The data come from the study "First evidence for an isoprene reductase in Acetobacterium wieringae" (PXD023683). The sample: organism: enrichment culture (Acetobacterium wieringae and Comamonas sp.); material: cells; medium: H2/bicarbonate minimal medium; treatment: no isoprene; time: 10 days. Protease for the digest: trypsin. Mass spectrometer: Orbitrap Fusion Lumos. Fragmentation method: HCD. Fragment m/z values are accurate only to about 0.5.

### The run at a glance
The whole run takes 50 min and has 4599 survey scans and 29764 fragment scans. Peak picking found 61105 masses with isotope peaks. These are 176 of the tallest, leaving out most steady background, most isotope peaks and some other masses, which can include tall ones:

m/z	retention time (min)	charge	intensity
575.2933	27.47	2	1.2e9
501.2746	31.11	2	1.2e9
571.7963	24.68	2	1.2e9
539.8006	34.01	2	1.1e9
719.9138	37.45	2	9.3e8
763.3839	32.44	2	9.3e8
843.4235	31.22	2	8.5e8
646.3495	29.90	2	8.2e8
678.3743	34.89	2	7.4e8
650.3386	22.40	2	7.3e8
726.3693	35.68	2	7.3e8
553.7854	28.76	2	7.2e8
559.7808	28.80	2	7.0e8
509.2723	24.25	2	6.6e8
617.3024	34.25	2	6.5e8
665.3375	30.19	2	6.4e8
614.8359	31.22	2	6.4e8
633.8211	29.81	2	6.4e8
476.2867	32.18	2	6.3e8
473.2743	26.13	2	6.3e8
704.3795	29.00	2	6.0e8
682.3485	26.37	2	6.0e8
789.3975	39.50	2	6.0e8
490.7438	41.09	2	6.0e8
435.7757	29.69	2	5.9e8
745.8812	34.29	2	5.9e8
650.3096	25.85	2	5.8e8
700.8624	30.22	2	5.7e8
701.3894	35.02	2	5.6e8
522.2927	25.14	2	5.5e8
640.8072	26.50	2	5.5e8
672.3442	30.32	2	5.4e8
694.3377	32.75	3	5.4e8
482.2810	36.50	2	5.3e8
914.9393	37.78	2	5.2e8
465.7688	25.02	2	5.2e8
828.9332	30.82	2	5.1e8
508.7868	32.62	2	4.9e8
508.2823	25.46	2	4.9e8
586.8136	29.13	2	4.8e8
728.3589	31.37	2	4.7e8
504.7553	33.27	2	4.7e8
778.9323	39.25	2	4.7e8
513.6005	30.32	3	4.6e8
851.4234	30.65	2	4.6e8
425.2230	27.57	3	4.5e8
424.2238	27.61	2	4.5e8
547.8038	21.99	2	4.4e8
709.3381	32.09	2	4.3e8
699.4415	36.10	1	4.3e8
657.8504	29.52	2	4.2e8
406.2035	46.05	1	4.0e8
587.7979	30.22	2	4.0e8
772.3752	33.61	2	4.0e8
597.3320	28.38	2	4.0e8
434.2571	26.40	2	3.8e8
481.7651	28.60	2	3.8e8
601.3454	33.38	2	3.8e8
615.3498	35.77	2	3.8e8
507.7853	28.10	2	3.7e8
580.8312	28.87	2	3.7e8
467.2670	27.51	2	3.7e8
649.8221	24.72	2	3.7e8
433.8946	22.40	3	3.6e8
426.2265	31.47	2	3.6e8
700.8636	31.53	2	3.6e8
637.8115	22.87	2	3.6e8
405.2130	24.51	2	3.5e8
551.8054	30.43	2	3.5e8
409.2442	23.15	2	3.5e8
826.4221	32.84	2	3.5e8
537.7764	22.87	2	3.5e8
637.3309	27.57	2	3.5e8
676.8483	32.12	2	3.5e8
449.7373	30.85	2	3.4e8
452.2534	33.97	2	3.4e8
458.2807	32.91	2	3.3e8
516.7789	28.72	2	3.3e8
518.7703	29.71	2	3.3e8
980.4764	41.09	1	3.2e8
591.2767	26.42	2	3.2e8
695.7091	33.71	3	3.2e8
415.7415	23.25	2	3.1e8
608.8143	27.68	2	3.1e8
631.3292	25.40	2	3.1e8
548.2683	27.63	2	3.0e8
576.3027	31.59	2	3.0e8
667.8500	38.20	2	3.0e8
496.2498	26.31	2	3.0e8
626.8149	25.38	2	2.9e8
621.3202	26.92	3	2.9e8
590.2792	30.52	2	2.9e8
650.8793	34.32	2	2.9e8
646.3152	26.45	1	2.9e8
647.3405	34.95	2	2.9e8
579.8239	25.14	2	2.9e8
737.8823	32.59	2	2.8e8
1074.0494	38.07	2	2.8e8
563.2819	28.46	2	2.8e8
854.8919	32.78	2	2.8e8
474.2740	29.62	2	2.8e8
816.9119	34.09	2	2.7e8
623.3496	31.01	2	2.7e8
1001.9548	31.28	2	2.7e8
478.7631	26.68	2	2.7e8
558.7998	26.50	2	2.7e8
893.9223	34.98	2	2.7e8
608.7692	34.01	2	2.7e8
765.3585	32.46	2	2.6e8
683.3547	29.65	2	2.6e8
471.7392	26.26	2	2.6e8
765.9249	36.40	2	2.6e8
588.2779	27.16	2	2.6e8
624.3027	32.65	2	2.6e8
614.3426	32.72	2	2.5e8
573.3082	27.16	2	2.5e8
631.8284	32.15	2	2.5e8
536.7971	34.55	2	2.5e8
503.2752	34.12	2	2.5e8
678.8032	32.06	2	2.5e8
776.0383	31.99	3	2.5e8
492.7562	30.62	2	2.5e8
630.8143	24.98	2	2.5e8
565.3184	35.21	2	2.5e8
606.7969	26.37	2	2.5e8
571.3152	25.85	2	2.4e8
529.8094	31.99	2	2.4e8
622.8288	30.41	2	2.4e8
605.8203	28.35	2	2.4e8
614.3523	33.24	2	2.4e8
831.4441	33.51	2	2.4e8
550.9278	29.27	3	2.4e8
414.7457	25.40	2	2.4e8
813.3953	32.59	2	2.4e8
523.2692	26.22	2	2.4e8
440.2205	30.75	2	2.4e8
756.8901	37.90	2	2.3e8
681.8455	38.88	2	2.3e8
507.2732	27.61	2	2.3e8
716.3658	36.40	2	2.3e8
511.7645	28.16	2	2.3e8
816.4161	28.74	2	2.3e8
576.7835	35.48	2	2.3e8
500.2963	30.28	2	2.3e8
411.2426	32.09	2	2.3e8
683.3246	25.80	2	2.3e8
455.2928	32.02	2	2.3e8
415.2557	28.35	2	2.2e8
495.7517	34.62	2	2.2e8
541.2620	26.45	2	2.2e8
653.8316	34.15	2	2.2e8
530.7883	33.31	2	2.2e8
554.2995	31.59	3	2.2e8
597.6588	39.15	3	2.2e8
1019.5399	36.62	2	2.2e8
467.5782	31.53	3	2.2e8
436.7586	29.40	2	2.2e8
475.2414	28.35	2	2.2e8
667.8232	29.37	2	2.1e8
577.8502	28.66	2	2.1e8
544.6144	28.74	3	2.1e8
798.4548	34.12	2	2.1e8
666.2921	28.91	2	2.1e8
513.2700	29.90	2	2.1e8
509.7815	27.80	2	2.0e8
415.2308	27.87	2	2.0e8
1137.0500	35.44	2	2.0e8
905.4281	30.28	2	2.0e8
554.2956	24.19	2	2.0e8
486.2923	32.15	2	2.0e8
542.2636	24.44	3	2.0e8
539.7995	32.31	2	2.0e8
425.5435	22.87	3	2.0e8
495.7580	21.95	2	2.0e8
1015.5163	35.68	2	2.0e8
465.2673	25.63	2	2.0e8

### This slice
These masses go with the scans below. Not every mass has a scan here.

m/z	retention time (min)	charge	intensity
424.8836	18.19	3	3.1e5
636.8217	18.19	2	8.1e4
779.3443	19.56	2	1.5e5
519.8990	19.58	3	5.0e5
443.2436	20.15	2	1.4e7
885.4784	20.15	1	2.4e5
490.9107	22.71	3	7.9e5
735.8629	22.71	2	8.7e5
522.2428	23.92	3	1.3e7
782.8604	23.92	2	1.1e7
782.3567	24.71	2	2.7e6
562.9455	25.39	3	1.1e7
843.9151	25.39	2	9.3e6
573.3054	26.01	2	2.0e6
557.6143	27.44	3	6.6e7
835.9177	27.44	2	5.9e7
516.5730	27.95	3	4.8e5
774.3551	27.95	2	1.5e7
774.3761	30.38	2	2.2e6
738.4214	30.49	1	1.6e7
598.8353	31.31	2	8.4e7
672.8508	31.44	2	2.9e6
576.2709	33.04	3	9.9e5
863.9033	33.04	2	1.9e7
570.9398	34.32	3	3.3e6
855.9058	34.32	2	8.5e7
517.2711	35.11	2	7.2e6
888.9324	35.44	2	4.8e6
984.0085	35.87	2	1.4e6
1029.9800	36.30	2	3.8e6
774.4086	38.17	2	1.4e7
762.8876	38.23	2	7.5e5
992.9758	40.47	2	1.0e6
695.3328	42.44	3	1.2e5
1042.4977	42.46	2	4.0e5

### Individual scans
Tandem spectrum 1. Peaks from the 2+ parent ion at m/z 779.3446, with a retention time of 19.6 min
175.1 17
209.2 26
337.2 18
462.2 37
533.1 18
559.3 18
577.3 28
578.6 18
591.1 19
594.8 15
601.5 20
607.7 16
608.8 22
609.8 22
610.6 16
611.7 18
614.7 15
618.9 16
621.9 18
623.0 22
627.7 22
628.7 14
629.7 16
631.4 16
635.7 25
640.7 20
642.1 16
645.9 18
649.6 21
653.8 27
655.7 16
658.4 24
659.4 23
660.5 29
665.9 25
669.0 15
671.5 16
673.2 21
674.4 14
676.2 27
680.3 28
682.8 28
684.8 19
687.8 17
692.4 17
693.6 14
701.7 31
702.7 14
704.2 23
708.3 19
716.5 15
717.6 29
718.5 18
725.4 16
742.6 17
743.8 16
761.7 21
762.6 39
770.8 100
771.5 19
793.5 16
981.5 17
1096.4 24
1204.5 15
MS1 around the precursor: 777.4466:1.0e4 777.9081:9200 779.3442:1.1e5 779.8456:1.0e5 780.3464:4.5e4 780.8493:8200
Top hit: AHQAQNDTDDMRR
Probability: 99%
Close rivals: n/a
Peak assignments:
175.1 → y1
209.2 → b2
337.2 → b3
462.2 → y3
559.3 → y4-H2O
577.3 → y4
692.4 → y5
770.8 → prec-H2O²⁺
793.5 → y6
981.5 → b9
1096.4 → b10
1204.5 → y10-NH3

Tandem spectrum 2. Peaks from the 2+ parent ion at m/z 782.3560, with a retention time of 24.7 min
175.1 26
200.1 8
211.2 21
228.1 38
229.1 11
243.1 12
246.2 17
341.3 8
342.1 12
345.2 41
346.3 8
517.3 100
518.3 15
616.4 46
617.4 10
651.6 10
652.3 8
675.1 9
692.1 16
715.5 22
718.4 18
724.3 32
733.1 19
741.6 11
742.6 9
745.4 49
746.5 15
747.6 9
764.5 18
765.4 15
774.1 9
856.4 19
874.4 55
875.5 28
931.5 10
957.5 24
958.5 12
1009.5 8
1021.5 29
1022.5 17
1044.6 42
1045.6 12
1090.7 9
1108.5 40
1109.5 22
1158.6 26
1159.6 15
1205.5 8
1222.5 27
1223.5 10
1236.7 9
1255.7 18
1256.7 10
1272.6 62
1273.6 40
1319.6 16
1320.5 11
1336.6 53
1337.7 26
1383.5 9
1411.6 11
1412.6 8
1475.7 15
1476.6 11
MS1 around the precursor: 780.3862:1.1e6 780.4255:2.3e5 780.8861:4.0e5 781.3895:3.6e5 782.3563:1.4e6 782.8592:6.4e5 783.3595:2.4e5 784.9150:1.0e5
Top hit: VQNNSM[+15.9949]EEVGDVAR
Probability: 99%
Close rivals: n/a
Peak assignments:
175.1 → y1
200.1 → a2
211.2 → b2-NH3
228.1 → b2
246.2 → y2
342.1 → b3
345.2 → y3
517.3 → y5
518.3 → y5 iso1
616.4 → y6
617.4 → y6 iso1
733.1 → y13²⁺
745.4 → y7
746.5 → y7 iso1
856.4 → y8-H2O
874.4 → y8
875.5 → y8 iso1
1021.5 → y9
1022.5 → y9 iso1
1108.5 → y10
1109.5 → y10 iso1
1205.5 → y11-NH3
1222.5 → y11
1223.5 → y11 iso1
1319.6 → y12-NH3
1320.5 → y12-NH3 iso1
1336.6 → y12
1337.7 → y12 iso1

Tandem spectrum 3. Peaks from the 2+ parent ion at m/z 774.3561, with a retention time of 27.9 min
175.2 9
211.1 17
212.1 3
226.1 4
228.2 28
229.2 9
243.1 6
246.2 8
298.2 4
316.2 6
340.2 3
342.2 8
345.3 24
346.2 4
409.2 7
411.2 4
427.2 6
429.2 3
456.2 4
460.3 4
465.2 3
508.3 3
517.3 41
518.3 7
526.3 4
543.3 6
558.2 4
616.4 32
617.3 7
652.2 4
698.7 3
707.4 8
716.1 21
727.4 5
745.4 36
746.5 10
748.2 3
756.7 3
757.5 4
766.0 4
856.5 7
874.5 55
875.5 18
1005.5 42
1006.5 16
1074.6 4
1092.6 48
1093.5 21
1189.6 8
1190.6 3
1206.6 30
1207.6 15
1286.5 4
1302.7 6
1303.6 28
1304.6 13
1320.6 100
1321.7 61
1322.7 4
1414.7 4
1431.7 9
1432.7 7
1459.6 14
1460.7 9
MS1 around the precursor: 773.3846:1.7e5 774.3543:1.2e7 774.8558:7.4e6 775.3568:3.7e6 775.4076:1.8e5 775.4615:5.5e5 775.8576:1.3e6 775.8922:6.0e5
Relative to scan 2, the neutral mass is about 16.00 Da lighter. The peaks in common include scan 2's b3, y1, y2, y3, y5, y6, y7 and y8. Shifted by that mass: that scan's y9 to 1005.5, y10 to 1092.6, y11 to 1206.6, y12 to 1320.6.
Top hit: VQNNSMEEVGDVAR
Probability: 99%
Close rivals: n/a
Peak assignments:
175.2 → y1
211.1 → b2-NH3
228.2 → b2
246.2 → y2
342.2 → b3
345.3 → y3
456.2 → b4
460.3 → y4
517.3 → y5
518.3 → y5 iso1
526.3 → b5-NH3
543.3 → b5
616.4 → y6
617.3 → y6 iso1
716.1 → y13-H2O²⁺
727.4 → y7-H2O
745.4 → y7
746.5 → y7 iso1
856.5 → y8-H2O
874.5 → y8
875.5 → y8 iso1
1005.5 → y9
1006.5 → y9 iso1
1074.6 → y10-H2O
1092.6 → y10
1093.5 → y10 iso1
1189.6 → y11-NH3
1190.6 → y11-NH3 iso1
1206.6 → y11
1207.6 → y11 iso1
1303.6 → y12-NH3
1304.6 → y12-NH3 iso1
1320.6 → y12
1321.7 → y12 iso1
1431.7 → y13-NH3
1432.7 → y13-NH3 iso1

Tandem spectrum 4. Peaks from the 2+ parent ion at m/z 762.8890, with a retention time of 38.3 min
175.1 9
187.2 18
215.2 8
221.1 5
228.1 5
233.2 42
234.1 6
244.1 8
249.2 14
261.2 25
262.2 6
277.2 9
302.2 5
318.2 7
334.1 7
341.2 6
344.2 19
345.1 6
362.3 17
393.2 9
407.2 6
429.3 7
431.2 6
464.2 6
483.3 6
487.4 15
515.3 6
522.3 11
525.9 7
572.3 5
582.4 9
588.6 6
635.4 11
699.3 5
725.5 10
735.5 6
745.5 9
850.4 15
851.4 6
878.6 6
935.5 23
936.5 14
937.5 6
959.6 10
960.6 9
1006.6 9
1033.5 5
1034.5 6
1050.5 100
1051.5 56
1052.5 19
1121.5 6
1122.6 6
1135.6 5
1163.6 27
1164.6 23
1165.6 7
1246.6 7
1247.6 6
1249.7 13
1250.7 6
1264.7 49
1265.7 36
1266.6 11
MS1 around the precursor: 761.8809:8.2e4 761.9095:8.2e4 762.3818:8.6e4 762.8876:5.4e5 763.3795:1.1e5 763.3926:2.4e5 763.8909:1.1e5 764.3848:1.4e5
Top hit: FITLN[+0.9840]GDQLEAFR
Probability: 95%
Close rivals: n/a
Peak assignments:
175.1 → y1
233.2 → a2
244.1 → b2-NH3
261.2 → b2
334.1 → a3
344.2 → b3-H2O
362.3 → b3
393.2 → y3
522.3 → y4
525.9 → y9²⁺
572.3 → b5-H2O
582.4 → y10²⁺
635.4 → y5
745.5 → y6-H2O or b7-NH3
878.6 → y7
935.5 → y8
936.5 → y8 iso1
1033.5 → y9-NH3
1050.5 → y9
1051.5 → y9 iso1
1163.6 → y10
1164.6 → y10 iso1
1246.6 → y11-H2O
1264.7 → y11
1265.7 → y11 iso1

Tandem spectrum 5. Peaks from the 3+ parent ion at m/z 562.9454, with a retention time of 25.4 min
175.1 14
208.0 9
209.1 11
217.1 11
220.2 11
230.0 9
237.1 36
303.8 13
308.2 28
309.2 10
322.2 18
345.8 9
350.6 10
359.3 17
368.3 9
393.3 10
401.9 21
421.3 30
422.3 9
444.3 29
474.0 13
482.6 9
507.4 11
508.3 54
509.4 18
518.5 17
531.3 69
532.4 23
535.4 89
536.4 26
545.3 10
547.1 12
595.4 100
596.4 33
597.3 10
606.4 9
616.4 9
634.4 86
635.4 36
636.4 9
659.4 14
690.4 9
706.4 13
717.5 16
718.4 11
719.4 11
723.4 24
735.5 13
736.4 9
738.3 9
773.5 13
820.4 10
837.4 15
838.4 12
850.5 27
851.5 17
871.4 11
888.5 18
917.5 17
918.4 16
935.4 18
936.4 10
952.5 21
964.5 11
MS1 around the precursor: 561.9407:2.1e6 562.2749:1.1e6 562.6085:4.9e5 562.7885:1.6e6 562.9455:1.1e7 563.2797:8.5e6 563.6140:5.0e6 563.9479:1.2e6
Top hit: VHALNVTDNQSSVM[+15.9949]R
Probability: 99%
Close rivals: n/a
Peak assignments:
175.1 → y1
209.1 → a2
237.1 → b2
308.2 → b3
322.2 → y2
368.3 → b7²⁺
393.3 → a4
421.3 → y3 or b4
474.0 → b9-H2O²⁺
508.3 → y4
509.4 → y4 iso1
535.4 → b5
536.4 → b5 iso1
547.1 → b10²⁺
595.4 → y5
596.4 → y5 iso1
606.4 → a6
616.4 → b6-H2O
634.4 → b6
635.4 → b6 iso1
690.4 → y12²⁺
706.4 → y6-NH3
723.4 → y6
735.5 → b7
837.4 → y7
850.5 → b8
851.5 → b8 iso1
935.4 → y8-NH3
936.4 → y8-NH3 iso1
952.5 → y8
964.5 → b9

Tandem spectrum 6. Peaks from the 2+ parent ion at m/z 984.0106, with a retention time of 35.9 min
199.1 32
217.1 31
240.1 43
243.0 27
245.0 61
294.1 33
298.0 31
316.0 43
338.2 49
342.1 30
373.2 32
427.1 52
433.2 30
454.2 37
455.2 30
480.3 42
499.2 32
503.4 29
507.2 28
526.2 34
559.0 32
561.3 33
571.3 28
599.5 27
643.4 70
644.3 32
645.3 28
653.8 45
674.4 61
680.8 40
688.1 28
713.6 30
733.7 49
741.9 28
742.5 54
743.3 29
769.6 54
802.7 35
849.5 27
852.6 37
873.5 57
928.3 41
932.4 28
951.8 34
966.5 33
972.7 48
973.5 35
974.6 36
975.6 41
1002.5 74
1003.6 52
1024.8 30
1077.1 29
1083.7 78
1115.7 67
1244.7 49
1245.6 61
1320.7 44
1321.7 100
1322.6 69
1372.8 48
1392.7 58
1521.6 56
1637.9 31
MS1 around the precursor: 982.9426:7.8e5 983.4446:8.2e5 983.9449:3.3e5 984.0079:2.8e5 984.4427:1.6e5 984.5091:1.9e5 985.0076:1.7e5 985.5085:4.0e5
Top hit: [-17.0265]-QLLEQQEIEAQIKEER
Probability: 99%
Close rivals: n/a
Peak assignments:
338.2 → b3
433.2 → y3
561.3 → y4
674.4 → y5
741.9 → y12-H2O²⁺
852.6 → b7
873.5 → y7
1002.5 → y8
1003.6 → y8 iso1
1115.7 → y9
1244.7 → y10
1372.8 → y11

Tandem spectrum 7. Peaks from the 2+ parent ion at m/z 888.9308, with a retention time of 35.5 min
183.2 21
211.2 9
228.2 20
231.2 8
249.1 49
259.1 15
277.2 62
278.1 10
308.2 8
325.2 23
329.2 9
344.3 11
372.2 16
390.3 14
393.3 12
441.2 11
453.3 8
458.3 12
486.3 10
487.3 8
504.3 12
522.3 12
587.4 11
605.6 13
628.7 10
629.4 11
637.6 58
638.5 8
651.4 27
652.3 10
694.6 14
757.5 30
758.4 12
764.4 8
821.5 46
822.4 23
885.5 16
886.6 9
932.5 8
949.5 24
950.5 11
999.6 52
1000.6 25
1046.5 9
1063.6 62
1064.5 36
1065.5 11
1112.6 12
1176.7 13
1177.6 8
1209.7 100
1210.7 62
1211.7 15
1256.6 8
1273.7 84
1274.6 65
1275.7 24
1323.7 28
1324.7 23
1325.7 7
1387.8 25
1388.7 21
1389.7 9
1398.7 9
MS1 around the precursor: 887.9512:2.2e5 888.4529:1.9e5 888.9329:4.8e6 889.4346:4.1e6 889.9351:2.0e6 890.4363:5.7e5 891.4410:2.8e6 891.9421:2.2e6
Top hit: EFINPINQGIEEAM[+15.9949]R
Probability: 99%
Close rivals: n/a
Peak assignments:
249.1 → a2
259.1 → b2-H2O
277.2 → b2
372.2 → b3-H2O
390.3 → b3
393.3 → y3
486.3 → b4-H2O
504.3 → b4
522.3 → y4
637.6 → y11²⁺
651.4 → y5
652.3 → y5 iso1
694.6 → y12²⁺
764.4 → y6
821.5 → y7
822.4 → y7 iso1
932.5 → y8-NH3
949.5 → y8
950.5 → y8 iso1
1046.5 → y9-NH3
1063.6 → y9
1064.5 → y9 iso1
1176.7 → y10
1177.6 → y10 iso1
1256.6 → y11-NH3
1273.7 → y11
1274.6 → y11 iso1
1387.8 → y12
1388.7 → y12 iso1

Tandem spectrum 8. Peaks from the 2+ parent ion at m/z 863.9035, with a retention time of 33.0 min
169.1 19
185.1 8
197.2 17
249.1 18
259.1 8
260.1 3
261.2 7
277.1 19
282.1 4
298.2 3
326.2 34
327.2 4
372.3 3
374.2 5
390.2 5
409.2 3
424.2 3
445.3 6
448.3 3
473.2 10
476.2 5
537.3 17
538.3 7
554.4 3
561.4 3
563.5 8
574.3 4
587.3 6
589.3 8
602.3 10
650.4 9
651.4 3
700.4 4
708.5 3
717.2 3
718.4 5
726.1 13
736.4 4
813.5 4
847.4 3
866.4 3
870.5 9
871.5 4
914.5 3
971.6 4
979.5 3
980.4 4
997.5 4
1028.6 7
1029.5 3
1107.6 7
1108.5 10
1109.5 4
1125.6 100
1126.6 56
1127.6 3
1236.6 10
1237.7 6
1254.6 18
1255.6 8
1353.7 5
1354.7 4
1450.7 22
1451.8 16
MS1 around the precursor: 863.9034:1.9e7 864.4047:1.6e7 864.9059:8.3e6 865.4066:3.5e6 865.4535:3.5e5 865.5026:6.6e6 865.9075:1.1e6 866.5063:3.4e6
Top hit: M[+15.9949]EPVEPGTGYIFENK
Probability: 99%
Close rivals: n/a
Peak assignments:
249.1 → a2
259.1 → b2-H2O
261.2 → y2
277.1 → b2
372.3 → y3-H2O
374.2 → b3
390.2 → y3
445.3 → a4
473.2 → b4
537.3 → y4
538.3 → y4 iso1
563.5 → y10²⁺
574.3 → a5
602.3 → b5
650.4 → y5
651.4 → y5 iso1
726.1 → y13²⁺
813.5 → y6
870.5 → y7
871.5 → y7 iso1
914.5 → b9
971.6 → y8
1028.6 → y9
1029.5 → y9 iso1
1107.6 → y10-H2O
1108.5 → y10-NH3
1109.5 → y10-NH3 iso1
1125.6 → y10
1126.6 → y10 iso1
1236.6 → y11-H2O
1254.6 → y11
1255.6 → y11 iso1
1353.7 → y12
1354.7 → y12 iso1
1450.7 → y13
1451.8 → y13 iso1

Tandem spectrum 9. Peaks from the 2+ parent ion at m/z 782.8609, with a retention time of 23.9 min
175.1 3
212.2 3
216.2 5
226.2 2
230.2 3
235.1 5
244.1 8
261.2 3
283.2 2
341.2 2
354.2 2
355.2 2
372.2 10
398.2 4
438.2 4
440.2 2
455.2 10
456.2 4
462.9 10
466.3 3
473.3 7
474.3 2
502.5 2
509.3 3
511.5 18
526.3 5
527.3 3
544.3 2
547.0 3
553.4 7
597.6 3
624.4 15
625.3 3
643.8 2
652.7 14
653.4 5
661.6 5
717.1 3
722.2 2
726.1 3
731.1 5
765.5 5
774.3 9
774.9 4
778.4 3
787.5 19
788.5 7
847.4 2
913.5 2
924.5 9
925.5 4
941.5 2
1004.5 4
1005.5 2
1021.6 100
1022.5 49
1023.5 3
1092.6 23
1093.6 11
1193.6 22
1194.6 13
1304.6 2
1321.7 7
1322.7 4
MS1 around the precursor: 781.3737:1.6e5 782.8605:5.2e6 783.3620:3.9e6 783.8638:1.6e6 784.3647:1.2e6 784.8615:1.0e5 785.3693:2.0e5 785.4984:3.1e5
Top hit: NEQTAPHYASGYAR
Probability: 99%
Close rivals: n/a
Peak assignments:
175.1 → y1
216.2 → a2
226.2 → b2-H2O
244.1 → b2
354.2 → b3-H2O
355.2 → b3-NH3
372.2 → b3
455.2 → b4-H2O
462.9 → y8²⁺
466.3 → y4
473.3 → b4
474.3 → b4 iso1
511.5 → y9²⁺
526.3 → b5-H2O
544.3 → b5
547.0 → y10²⁺
553.4 → y5
597.6 → y11²⁺
624.4 → y6
625.3 → y6 iso1
661.6 → y12²⁺
726.1 → y13²⁺
778.4 → b7
787.5 → y7
788.5 → y7 iso1
924.5 → y8
925.5 → y8 iso1
941.5 → b8
1004.5 → y9-NH3
1005.5 → y9-NH3 iso1
1021.6 → y9
1022.5 → y9 iso1
1092.6 → y10
1093.6 → y10 iso1
1193.6 → y11
1194.6 → y11 iso1
1304.6 → y12-NH3
1321.7 → y12
1322.7 → y12 iso1

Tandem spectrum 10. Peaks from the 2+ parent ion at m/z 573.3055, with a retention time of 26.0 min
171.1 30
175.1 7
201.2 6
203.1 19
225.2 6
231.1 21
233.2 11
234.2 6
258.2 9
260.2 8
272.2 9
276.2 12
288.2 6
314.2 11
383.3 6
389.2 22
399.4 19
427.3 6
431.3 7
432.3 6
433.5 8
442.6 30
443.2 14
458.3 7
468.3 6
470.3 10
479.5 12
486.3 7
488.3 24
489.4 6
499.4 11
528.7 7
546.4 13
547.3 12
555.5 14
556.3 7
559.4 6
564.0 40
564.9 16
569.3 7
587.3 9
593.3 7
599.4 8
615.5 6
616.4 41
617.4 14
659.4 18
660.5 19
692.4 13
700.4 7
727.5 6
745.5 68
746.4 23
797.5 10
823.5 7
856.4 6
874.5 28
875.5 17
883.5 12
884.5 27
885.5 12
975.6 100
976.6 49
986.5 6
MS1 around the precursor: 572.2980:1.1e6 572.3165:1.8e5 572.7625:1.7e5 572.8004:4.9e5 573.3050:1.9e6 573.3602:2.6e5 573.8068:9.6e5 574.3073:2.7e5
Top hit: AVTEEGAVIEK
Probability: 99%
Close rivals: n/a
Peak assignments:
171.1 → b2
258.2 → y2-H2O
272.2 → b3
276.2 → y2
383.3 → b4-H2O
389.2 → y3
470.3 → y4-H2O
488.3 → y4
489.4 → y4 iso1
559.4 → y5
564.0 → prec-H2O²⁺
569.3 → b6-H2O
587.3 → b6
599.4 → y6-NH3
616.4 → y6
617.4 → y6 iso1
727.5 → y7-H2O
745.5 → y7
746.4 → y7 iso1
856.4 → y8-H2O
874.5 → y8
875.5 → y8 iso1
975.6 → y9
976.6 → y9 iso1

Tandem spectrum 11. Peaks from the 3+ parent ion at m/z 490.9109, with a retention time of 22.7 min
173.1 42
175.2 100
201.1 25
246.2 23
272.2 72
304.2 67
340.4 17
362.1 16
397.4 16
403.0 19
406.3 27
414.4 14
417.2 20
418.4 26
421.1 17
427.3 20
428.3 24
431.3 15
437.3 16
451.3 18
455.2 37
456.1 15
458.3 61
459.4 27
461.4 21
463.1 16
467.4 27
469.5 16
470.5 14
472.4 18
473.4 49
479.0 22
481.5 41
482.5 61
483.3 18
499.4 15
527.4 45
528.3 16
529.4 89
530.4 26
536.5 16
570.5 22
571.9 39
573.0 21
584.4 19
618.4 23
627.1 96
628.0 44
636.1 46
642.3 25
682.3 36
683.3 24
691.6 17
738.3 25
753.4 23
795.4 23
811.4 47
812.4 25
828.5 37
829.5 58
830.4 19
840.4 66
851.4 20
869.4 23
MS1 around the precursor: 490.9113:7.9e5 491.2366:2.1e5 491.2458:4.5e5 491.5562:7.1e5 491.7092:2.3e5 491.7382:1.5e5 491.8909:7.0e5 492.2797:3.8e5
Top hit: AEQADKGEIAGEPR
Probability: 99%
Close rivals: n/a
Peak assignments:
173.1 → a2
175.2 → y1
272.2 → y2
458.3 → y4
479.0 → y9²⁺
529.4 → y5
530.4 → y5 iso1
536.5 → y10²⁺
571.9 → y11²⁺
636.1 → y12²⁺
642.3 → y6
828.5 → y8
829.5 → b8
830.4 → b8 iso1

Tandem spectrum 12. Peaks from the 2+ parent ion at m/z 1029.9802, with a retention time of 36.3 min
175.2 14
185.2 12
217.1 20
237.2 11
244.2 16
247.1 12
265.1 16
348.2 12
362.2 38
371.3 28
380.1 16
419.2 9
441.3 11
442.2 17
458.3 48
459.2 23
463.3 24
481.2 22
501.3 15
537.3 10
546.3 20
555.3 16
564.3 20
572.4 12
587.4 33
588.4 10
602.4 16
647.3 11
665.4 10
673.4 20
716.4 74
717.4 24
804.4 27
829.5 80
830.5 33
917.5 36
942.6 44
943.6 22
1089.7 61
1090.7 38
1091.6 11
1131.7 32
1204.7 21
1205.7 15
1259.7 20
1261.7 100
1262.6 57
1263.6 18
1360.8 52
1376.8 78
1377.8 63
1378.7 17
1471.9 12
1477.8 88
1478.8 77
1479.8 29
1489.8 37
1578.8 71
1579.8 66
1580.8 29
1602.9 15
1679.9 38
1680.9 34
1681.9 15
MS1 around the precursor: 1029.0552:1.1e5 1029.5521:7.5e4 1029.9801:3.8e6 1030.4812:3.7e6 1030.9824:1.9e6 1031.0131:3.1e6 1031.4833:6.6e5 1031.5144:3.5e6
Top hit: DTYTTTDGDFIIEESPVR
Probability: 99%
Close rivals: n/a
Peak assignments:
175.2 → y1
217.1 → b2
362.2 → b3-H2O
371.3 → y3
380.1 → b3
441.3 → y4-NH3
458.3 → y4
463.3 → b4-H2O
481.2 → b4
564.3 → b5-H2O
587.4 → y5
588.4 → y5 iso1
665.4 → b6-H2O
716.4 → y6
717.4 → y6 iso1
829.5 → y7
830.5 → y7 iso1
942.6 → y8
943.6 → y8 iso1
1089.7 → y9
1090.7 → y9 iso1
1204.7 → y10
1205.7 → y10 iso1
1261.7 → y11
1262.6 → y11 iso1
1376.8 → y12
1377.8 → y12 iso1
1477.8 → y13
1478.8 → y13 iso1
1578.8 → y14
1579.8 → y14 iso1
1679.9 → y15
1680.9 → y15 iso1

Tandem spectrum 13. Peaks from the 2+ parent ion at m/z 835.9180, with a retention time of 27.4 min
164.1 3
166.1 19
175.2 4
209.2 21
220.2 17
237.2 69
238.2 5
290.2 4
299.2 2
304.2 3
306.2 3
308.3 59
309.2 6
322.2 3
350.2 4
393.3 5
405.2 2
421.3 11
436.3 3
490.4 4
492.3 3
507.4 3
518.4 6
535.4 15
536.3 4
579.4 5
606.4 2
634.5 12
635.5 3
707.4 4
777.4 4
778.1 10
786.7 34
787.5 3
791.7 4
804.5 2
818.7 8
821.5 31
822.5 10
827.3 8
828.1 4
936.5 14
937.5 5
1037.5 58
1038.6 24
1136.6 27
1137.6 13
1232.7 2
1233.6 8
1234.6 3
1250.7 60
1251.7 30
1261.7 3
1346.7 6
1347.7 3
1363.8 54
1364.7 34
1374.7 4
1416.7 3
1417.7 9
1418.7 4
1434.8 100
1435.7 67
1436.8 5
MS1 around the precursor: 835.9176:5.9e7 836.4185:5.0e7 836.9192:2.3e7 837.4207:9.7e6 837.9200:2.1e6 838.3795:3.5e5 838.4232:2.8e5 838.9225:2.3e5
Relative to scan 5, the neutral mass is about 15.99 Da lighter. The peaks in common include that scan's b2, b3, b5, b6 and y1. Shifted by that mass: scan 5's y2 to 306.2, y4 to 492.3, y5 to 579.4, y6 to 707.4, y7 to 821.5.
Top hit: VHALNVTDNQSSVMR
Probability: 99%
Close rivals: n/a
Peak assignments:
175.2 → y1
209.2 → a2
220.2 → b2-NH3
237.2 → b2
290.2 → b3-H2O
306.2 → y2
308.3 → b3
393.3 → a4
405.2 → y3
421.3 → b4
492.3 → y4
507.4 → a5
518.4 → b5-NH3
535.4 → b5
536.3 → b5 iso1
579.4 → y5
606.4 → a6
634.5 → b6
635.5 → b6 iso1
707.4 → y6
777.4 → y14-H2O²⁺
786.7 → y14²⁺
804.5 → y7-NH3
821.5 → y7
822.5 → y7 iso1
827.3 → prec-H2O²⁺
936.5 → y8
937.5 → y8 iso1
1037.5 → y9
1038.6 → y9 iso1
1136.6 → y10
1137.6 → y10 iso1
1232.7 → y11-H2O
1233.6 → y11-NH3
1234.6 → y11-NH3 iso1
1250.7 → y11
1251.7 → y11 iso1
1346.7 → y12-NH3
1363.8 → y12
1364.7 → y12 iso1
1416.7 → y13-H2O
1417.7 → y13-NH3
1418.7 → y13-NH3 iso1
1434.8 → y13
1435.7 → y13 iso1

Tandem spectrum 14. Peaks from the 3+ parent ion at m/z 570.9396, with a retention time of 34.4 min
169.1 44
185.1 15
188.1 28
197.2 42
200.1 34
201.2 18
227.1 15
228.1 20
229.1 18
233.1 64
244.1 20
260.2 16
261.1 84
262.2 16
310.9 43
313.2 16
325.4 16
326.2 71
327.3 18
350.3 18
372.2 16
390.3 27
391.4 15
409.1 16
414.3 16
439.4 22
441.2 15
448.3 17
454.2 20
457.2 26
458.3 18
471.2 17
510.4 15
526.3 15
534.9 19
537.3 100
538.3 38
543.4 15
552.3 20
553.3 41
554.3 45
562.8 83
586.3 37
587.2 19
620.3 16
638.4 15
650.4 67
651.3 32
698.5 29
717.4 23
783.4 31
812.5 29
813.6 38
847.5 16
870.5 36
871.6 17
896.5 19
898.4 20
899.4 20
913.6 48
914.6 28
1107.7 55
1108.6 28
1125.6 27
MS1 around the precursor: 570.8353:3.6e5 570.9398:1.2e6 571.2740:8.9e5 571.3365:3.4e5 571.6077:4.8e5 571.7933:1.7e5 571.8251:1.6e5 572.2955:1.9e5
Against scan 8, the neutral mass is about 16.00 Da lighter. The peaks in common include scan 8's y3, y4, y5, y6, y7 and y10. Moved by the same mass: scan 8's b4 to 457.2, b5 to 586.3, b9 to 898.4.
Top hit: MEPVEPGTGYIFENK
Probability: 99%
Close rivals: n/a
Peak assignments:
233.1 → a2
244.1 → y2-NH3 or b2-NH3
261.1 → b2 or y2
372.2 → y3-H2O
390.3 → y3
457.2 → b4
537.3 → y4
538.3 → y4 iso1
586.3 → b5
587.2 → b5 iso1
650.4 → y5
651.3 → y5 iso1
813.6 → y6
870.5 → y7
871.6 → y7 iso1
898.4 → b9
1125.6 → y10

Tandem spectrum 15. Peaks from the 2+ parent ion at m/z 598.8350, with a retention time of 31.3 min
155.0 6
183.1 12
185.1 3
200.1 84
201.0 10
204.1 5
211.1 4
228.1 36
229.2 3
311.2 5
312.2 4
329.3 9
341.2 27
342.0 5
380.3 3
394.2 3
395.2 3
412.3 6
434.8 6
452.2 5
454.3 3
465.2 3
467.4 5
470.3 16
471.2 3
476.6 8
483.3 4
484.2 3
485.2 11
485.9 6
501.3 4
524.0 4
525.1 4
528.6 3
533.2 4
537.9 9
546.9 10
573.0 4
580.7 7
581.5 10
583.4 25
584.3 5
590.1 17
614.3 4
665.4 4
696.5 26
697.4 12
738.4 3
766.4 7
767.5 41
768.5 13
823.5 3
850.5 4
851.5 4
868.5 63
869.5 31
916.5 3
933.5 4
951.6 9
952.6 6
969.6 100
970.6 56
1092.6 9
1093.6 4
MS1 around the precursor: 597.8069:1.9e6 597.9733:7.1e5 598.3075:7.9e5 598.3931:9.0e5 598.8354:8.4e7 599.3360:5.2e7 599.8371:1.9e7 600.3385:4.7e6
Top hit: NLTTALLEHGK
Probability: 99%
Close rivals: n/a
Peak assignments:
200.1 → a2
204.1 → y2
211.1 → b2-NH3
228.1 → b2
311.2 → b3-H2O
329.3 → b3
341.2 → y3
412.3 → b4-H2O
434.8 → y8²⁺
452.2 → y4-H2O
470.3 → y4
471.2 → y4 iso1
476.6 → y9-H2O²⁺
483.3 → b5-H2O
485.2 → y9²⁺
501.3 → b5
583.4 → y5
584.3 → y5 iso1
590.1 → prec-H2O²⁺
614.3 → b6
696.5 → y6
697.4 → y6 iso1
767.5 → y7
768.5 → y7 iso1
850.5 → y8-H2O
868.5 → y8
869.5 → y8 iso1
951.6 → y9-H2O
969.6 → y9
970.6 → y9 iso1

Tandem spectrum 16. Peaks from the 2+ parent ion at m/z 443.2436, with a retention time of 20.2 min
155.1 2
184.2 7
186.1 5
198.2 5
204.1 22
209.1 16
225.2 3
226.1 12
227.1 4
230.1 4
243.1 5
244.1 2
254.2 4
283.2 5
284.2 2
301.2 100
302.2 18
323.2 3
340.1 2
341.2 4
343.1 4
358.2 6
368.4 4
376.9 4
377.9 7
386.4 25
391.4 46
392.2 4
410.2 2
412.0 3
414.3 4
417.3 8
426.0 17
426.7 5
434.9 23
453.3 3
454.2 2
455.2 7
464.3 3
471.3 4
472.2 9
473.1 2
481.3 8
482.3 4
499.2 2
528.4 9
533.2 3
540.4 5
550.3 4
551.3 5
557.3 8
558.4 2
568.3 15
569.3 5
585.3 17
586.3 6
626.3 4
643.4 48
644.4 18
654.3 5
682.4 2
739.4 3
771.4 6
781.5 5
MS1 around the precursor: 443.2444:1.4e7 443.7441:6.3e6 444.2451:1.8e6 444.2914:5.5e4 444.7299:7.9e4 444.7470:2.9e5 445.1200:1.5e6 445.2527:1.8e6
Top hit: NKDNIPGK
Probability: 99%
Close rivals: n/a
Peak assignments:
186.1 → y2-H2O
204.1 → y2
225.2 → b2-H2O
226.1 → b2-NH3
243.1 → b2
283.2 → y3-H2O
301.2 → y3
340.1 → b3-H2O
341.2 → b3-NH3
358.2 → b3
386.4 → y7²⁺
414.3 → y4
455.2 → b4-NH3
472.2 → b4
473.1 → b4 iso1
528.4 → y5
557.3 → a5
568.3 → b5-NH3
569.3 → b5-NH3 iso1
585.3 → b5
586.3 → b5 iso1
626.3 → y6-NH3
643.4 → y6
644.4 → y6 iso1
682.4 → b6
739.4 → b7
771.4 → y7

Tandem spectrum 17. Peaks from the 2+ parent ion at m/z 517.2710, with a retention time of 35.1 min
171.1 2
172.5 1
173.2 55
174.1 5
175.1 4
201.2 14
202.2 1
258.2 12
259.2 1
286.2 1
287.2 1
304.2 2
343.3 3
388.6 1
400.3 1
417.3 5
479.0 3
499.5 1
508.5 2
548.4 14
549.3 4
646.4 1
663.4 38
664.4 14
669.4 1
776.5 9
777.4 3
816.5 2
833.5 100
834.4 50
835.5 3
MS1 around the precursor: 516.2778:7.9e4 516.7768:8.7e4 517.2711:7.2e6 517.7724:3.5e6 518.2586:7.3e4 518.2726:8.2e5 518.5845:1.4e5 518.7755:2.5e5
Top hit: SLGIDMLER
Probability: 99%
Close rivals: n/a
Peak assignments:
173.2 → a2
175.1 → y1
201.2 → b2
258.2 → b3
343.3 → a4
417.3 → y3
508.5 → prec-H2O²⁺
548.4 → y4
549.3 → y4 iso1
663.4 → y5
664.4 → y5 iso1
776.5 → y6
777.4 → y6 iso1
816.5 → y7-NH3
833.5 → y7
834.4 → y7 iso1

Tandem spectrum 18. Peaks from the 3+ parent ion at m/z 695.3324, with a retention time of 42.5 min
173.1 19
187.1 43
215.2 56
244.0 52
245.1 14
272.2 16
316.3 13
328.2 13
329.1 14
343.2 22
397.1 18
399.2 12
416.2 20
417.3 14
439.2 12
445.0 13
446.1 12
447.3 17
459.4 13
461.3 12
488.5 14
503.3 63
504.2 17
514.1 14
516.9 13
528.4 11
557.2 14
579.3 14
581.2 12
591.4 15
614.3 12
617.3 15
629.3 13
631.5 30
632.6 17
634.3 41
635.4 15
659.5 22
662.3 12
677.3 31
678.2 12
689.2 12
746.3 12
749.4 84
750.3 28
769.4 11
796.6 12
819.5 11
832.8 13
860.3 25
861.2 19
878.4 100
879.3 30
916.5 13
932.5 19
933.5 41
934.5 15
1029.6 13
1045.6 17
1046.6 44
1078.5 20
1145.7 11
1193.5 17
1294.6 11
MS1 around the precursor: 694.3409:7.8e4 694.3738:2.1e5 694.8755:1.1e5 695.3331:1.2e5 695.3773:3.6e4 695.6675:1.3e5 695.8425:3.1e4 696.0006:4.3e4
Top hit: TLIFDSLTDSLEDMSSGPR
Probability: 99%
Close rivals: n/a
Peak assignments:
187.1 → a2
215.2 → b2
272.2 → y2
328.2 → b3
329.1 → y3
416.2 → y4
447.3 → a4
503.3 → y5
504.2 → y5 iso1
617.3 → y6-NH3
634.3 → y6
635.4 → y6 iso1
659.5 → b12-H2O²⁺ or b6-H2O
677.3 → b6
678.2 → b6 iso1
749.4 → y7
750.3 → y7 iso1
796.6 → y15-H2O²⁺
878.4 → y8
879.3 → y8 iso1
1078.5 → y10
1193.5 → y11
1294.6 → y12

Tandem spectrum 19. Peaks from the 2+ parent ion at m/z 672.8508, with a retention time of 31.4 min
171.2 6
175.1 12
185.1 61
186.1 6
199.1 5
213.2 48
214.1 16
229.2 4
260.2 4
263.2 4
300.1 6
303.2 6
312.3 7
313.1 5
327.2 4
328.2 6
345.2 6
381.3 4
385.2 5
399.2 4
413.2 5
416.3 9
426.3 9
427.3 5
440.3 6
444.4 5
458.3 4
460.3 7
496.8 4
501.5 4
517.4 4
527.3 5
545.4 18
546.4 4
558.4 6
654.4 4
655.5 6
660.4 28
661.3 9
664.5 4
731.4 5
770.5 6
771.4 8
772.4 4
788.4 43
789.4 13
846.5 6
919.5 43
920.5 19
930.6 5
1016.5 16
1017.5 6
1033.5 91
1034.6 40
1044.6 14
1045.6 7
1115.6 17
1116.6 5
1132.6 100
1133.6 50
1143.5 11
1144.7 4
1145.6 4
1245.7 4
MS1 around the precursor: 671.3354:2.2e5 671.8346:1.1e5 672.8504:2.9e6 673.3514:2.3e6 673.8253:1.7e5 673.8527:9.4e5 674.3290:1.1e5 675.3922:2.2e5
Top hit: VIVNMQDELQR
Probability: 99%
Close rivals: n/a
Peak assignments:
175.1 → y1
185.1 → a2
213.2 → b2
303.2 → y2
312.3 → b3
399.2 → y3-NH3
416.3 → y3
426.3 → b4
460.3 → y7²⁺
517.4 → y8²⁺
527.3 → y4-H2O
545.4 → y4
546.4 → y4 iso1
660.4 → y5
661.3 → y5 iso1
770.5 → y6-H2O
771.4 → y6-NH3
788.4 → y6
789.4 → y6 iso1
919.5 → y7
920.5 → y7 iso1
1016.5 → y8-NH3
1017.5 → y8-NH3 iso1
1033.5 → y8
1034.6 → y8 iso1
1115.6 → y9-NH3
1116.6 → y9-NH3 iso1
1132.6 → y9
1133.6 → y9 iso1
1245.7 → y10

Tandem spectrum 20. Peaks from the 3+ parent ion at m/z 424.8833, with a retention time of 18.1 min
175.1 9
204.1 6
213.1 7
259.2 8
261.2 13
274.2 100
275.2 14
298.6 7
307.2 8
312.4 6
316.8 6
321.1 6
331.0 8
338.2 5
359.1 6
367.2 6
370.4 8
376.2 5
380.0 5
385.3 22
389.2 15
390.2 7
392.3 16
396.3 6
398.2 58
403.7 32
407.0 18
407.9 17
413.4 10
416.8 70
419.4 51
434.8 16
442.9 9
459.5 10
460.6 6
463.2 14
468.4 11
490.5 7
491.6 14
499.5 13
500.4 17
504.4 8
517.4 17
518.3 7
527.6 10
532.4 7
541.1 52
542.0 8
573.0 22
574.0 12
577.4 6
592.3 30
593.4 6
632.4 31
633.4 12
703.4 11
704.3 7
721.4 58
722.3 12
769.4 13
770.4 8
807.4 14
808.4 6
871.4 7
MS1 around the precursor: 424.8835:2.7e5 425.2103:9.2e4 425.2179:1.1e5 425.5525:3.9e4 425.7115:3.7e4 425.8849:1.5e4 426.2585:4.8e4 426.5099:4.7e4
Top hit: KM[+15.9949]EVHDKDVR
Probability: 99%
Close rivals: n/a
Peak assignments:
175.1 → y1
274.2 → y2
316.8 → y5²⁺
321.1 → b5²⁺
385.3 → y6²⁺
389.2 → y3
434.8 → y7²⁺
442.9 → b7²⁺
499.5 → y8²⁺
500.4 → b8²⁺ or y4-NH3
504.4 → b4
517.4 → y4
518.3 → y4 iso1
541.1 → b9-H2O²⁺
573.0 → y9²⁺
632.4 → y5
633.4 → y5 iso1
769.4 → y6
770.4 → y6 iso1

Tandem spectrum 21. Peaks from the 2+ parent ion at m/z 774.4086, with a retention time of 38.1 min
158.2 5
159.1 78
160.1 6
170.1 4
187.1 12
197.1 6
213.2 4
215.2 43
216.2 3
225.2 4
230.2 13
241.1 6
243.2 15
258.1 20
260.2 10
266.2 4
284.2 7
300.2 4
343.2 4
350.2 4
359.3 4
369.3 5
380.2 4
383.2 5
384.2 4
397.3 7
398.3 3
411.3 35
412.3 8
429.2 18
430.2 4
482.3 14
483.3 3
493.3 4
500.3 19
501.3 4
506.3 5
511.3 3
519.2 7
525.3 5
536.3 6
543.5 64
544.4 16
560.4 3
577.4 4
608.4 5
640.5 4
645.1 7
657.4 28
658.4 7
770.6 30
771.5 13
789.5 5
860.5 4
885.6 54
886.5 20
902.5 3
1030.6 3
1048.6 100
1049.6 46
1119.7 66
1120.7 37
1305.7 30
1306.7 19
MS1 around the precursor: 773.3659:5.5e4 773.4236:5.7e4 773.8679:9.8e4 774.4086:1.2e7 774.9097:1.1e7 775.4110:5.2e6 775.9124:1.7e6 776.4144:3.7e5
Top hit: EIWAYDLNPSVIK
Probability: 99%
Close rivals: n/a
Peak assignments:
159.1 → imm. W
215.2 → a2
225.2 → b2-H2O
243.2 → b2
260.2 → y2
359.3 → y3
411.3 → b3-H2O
429.2 → b3
430.2 → b3 iso1
482.3 → b4-H2O
483.3 → b4-H2O iso1
500.3 → b4
501.3 → b4 iso1
543.5 → y5
544.4 → y5 iso1
560.4 → y10²⁺
640.5 → y6-NH3
657.4 → y6
658.4 → y6 iso1
770.6 → y7
771.5 → y7 iso1
885.6 → y8
886.5 → y8 iso1
1030.6 → y9-H2O
1048.6 → y9
1049.6 → y9 iso1
1119.7 → y10
1120.7 → y10 iso1
1305.7 → y11
1306.7 → y11 iso1

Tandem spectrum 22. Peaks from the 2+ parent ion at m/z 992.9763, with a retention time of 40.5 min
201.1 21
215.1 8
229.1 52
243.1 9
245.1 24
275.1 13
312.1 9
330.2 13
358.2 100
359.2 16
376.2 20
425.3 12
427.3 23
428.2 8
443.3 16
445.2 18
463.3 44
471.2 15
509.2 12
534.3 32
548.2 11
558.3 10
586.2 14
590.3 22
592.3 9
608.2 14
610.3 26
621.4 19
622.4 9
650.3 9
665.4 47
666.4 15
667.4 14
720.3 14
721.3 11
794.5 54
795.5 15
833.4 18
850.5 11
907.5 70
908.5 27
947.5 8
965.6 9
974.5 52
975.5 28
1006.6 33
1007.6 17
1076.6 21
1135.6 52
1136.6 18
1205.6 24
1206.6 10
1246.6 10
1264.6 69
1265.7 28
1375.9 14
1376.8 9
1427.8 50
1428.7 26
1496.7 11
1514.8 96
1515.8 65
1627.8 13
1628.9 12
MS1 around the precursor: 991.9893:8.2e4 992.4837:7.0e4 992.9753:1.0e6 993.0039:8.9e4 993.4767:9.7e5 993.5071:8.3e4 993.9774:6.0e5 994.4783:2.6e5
Top hit: IDEISYEEVLEMASTGAK
Probability: 99%
Close rivals: n/a
Peak assignments:
229.1 → b2
275.1 → y3
330.2 → a3
358.2 → b3
359.2 → b3 iso1
376.2 → y4
443.3 → a4
445.2 → y5-H2O or y9-H2O²⁺
463.3 → y5
471.2 → b4
534.3 → y6
558.3 → b5
665.4 → y7
666.4 → y7 iso1
794.5 → y8
795.5 → y8 iso1
833.4 → b7-NH3
850.5 → b7
907.5 → y9
908.5 → y9 iso1
1006.6 → y10
1007.6 → y10 iso1
1135.6 → y11
1136.6 → y11 iso1
1264.6 → y12
1265.7 → y12 iso1
1427.8 → y13
1428.7 → y13 iso1
1496.7 → y14-H2O
1514.8 → y14
1515.8 → y14 iso1
1627.8 → y15
1628.9 → y15 iso1

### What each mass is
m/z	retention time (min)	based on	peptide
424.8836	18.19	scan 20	KM[+15.9949]EVHDKDVR
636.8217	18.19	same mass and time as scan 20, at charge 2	KM[+15.9949]EVHDKDVR
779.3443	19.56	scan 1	AHQAQNDTDDMRR
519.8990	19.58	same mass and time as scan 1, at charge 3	AHQAQNDTDDMRR
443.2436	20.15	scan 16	NKDNIPGK
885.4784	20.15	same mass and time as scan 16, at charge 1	NKDNIPGK
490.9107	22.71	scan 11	AEQADKGEIAGEPR
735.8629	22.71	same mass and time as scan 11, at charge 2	AEQADKGEIAGEPR
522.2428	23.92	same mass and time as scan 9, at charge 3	NEQTAPHYASGYAR
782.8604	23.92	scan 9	NEQTAPHYASGYAR
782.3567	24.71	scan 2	VQNNSM[+15.9949]EEVGDVAR
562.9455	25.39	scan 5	VHALNVTDNQSSVM[+15.9949]R
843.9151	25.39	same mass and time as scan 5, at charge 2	VHALNVTDNQSSVM[+15.9949]R
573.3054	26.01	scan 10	AVTEEGAVIEK
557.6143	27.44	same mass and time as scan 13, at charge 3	VHALNVTDNQSSVMR
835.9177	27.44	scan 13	VHALNVTDNQSSVMR
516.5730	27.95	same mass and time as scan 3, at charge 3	VQNNSMEEVGDVAR
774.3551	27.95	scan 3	VQNNSMEEVGDVAR
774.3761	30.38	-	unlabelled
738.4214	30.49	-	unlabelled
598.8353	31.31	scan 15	NLTTALLEHGK
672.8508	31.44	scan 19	VIVNMQDELQR
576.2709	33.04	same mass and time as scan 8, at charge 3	M[+15.9949]EPVEPGTGYIFENK
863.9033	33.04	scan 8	M[+15.9949]EPVEPGTGYIFENK
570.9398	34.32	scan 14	MEPVEPGTGYIFENK
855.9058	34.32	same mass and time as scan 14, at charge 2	MEPVEPGTGYIFENK
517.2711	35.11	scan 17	SLGIDMLER
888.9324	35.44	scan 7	EFINPINQGIEEAM[+15.9949]R
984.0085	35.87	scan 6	[-17.0265]-QLLEQQEIEAQIKEER
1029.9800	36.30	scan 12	DTYTTTDGDFIIEESPVR
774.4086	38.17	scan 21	EIWAYDLNPSVIK
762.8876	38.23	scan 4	FITLN[+0.9840]GDQLEAFR
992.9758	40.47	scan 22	IDEISYEEVLEMASTGAK
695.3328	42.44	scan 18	TLIFDSLTDSLEDMSSGPR
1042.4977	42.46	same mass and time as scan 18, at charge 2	TLIFDSLTDSLEDMSSGPR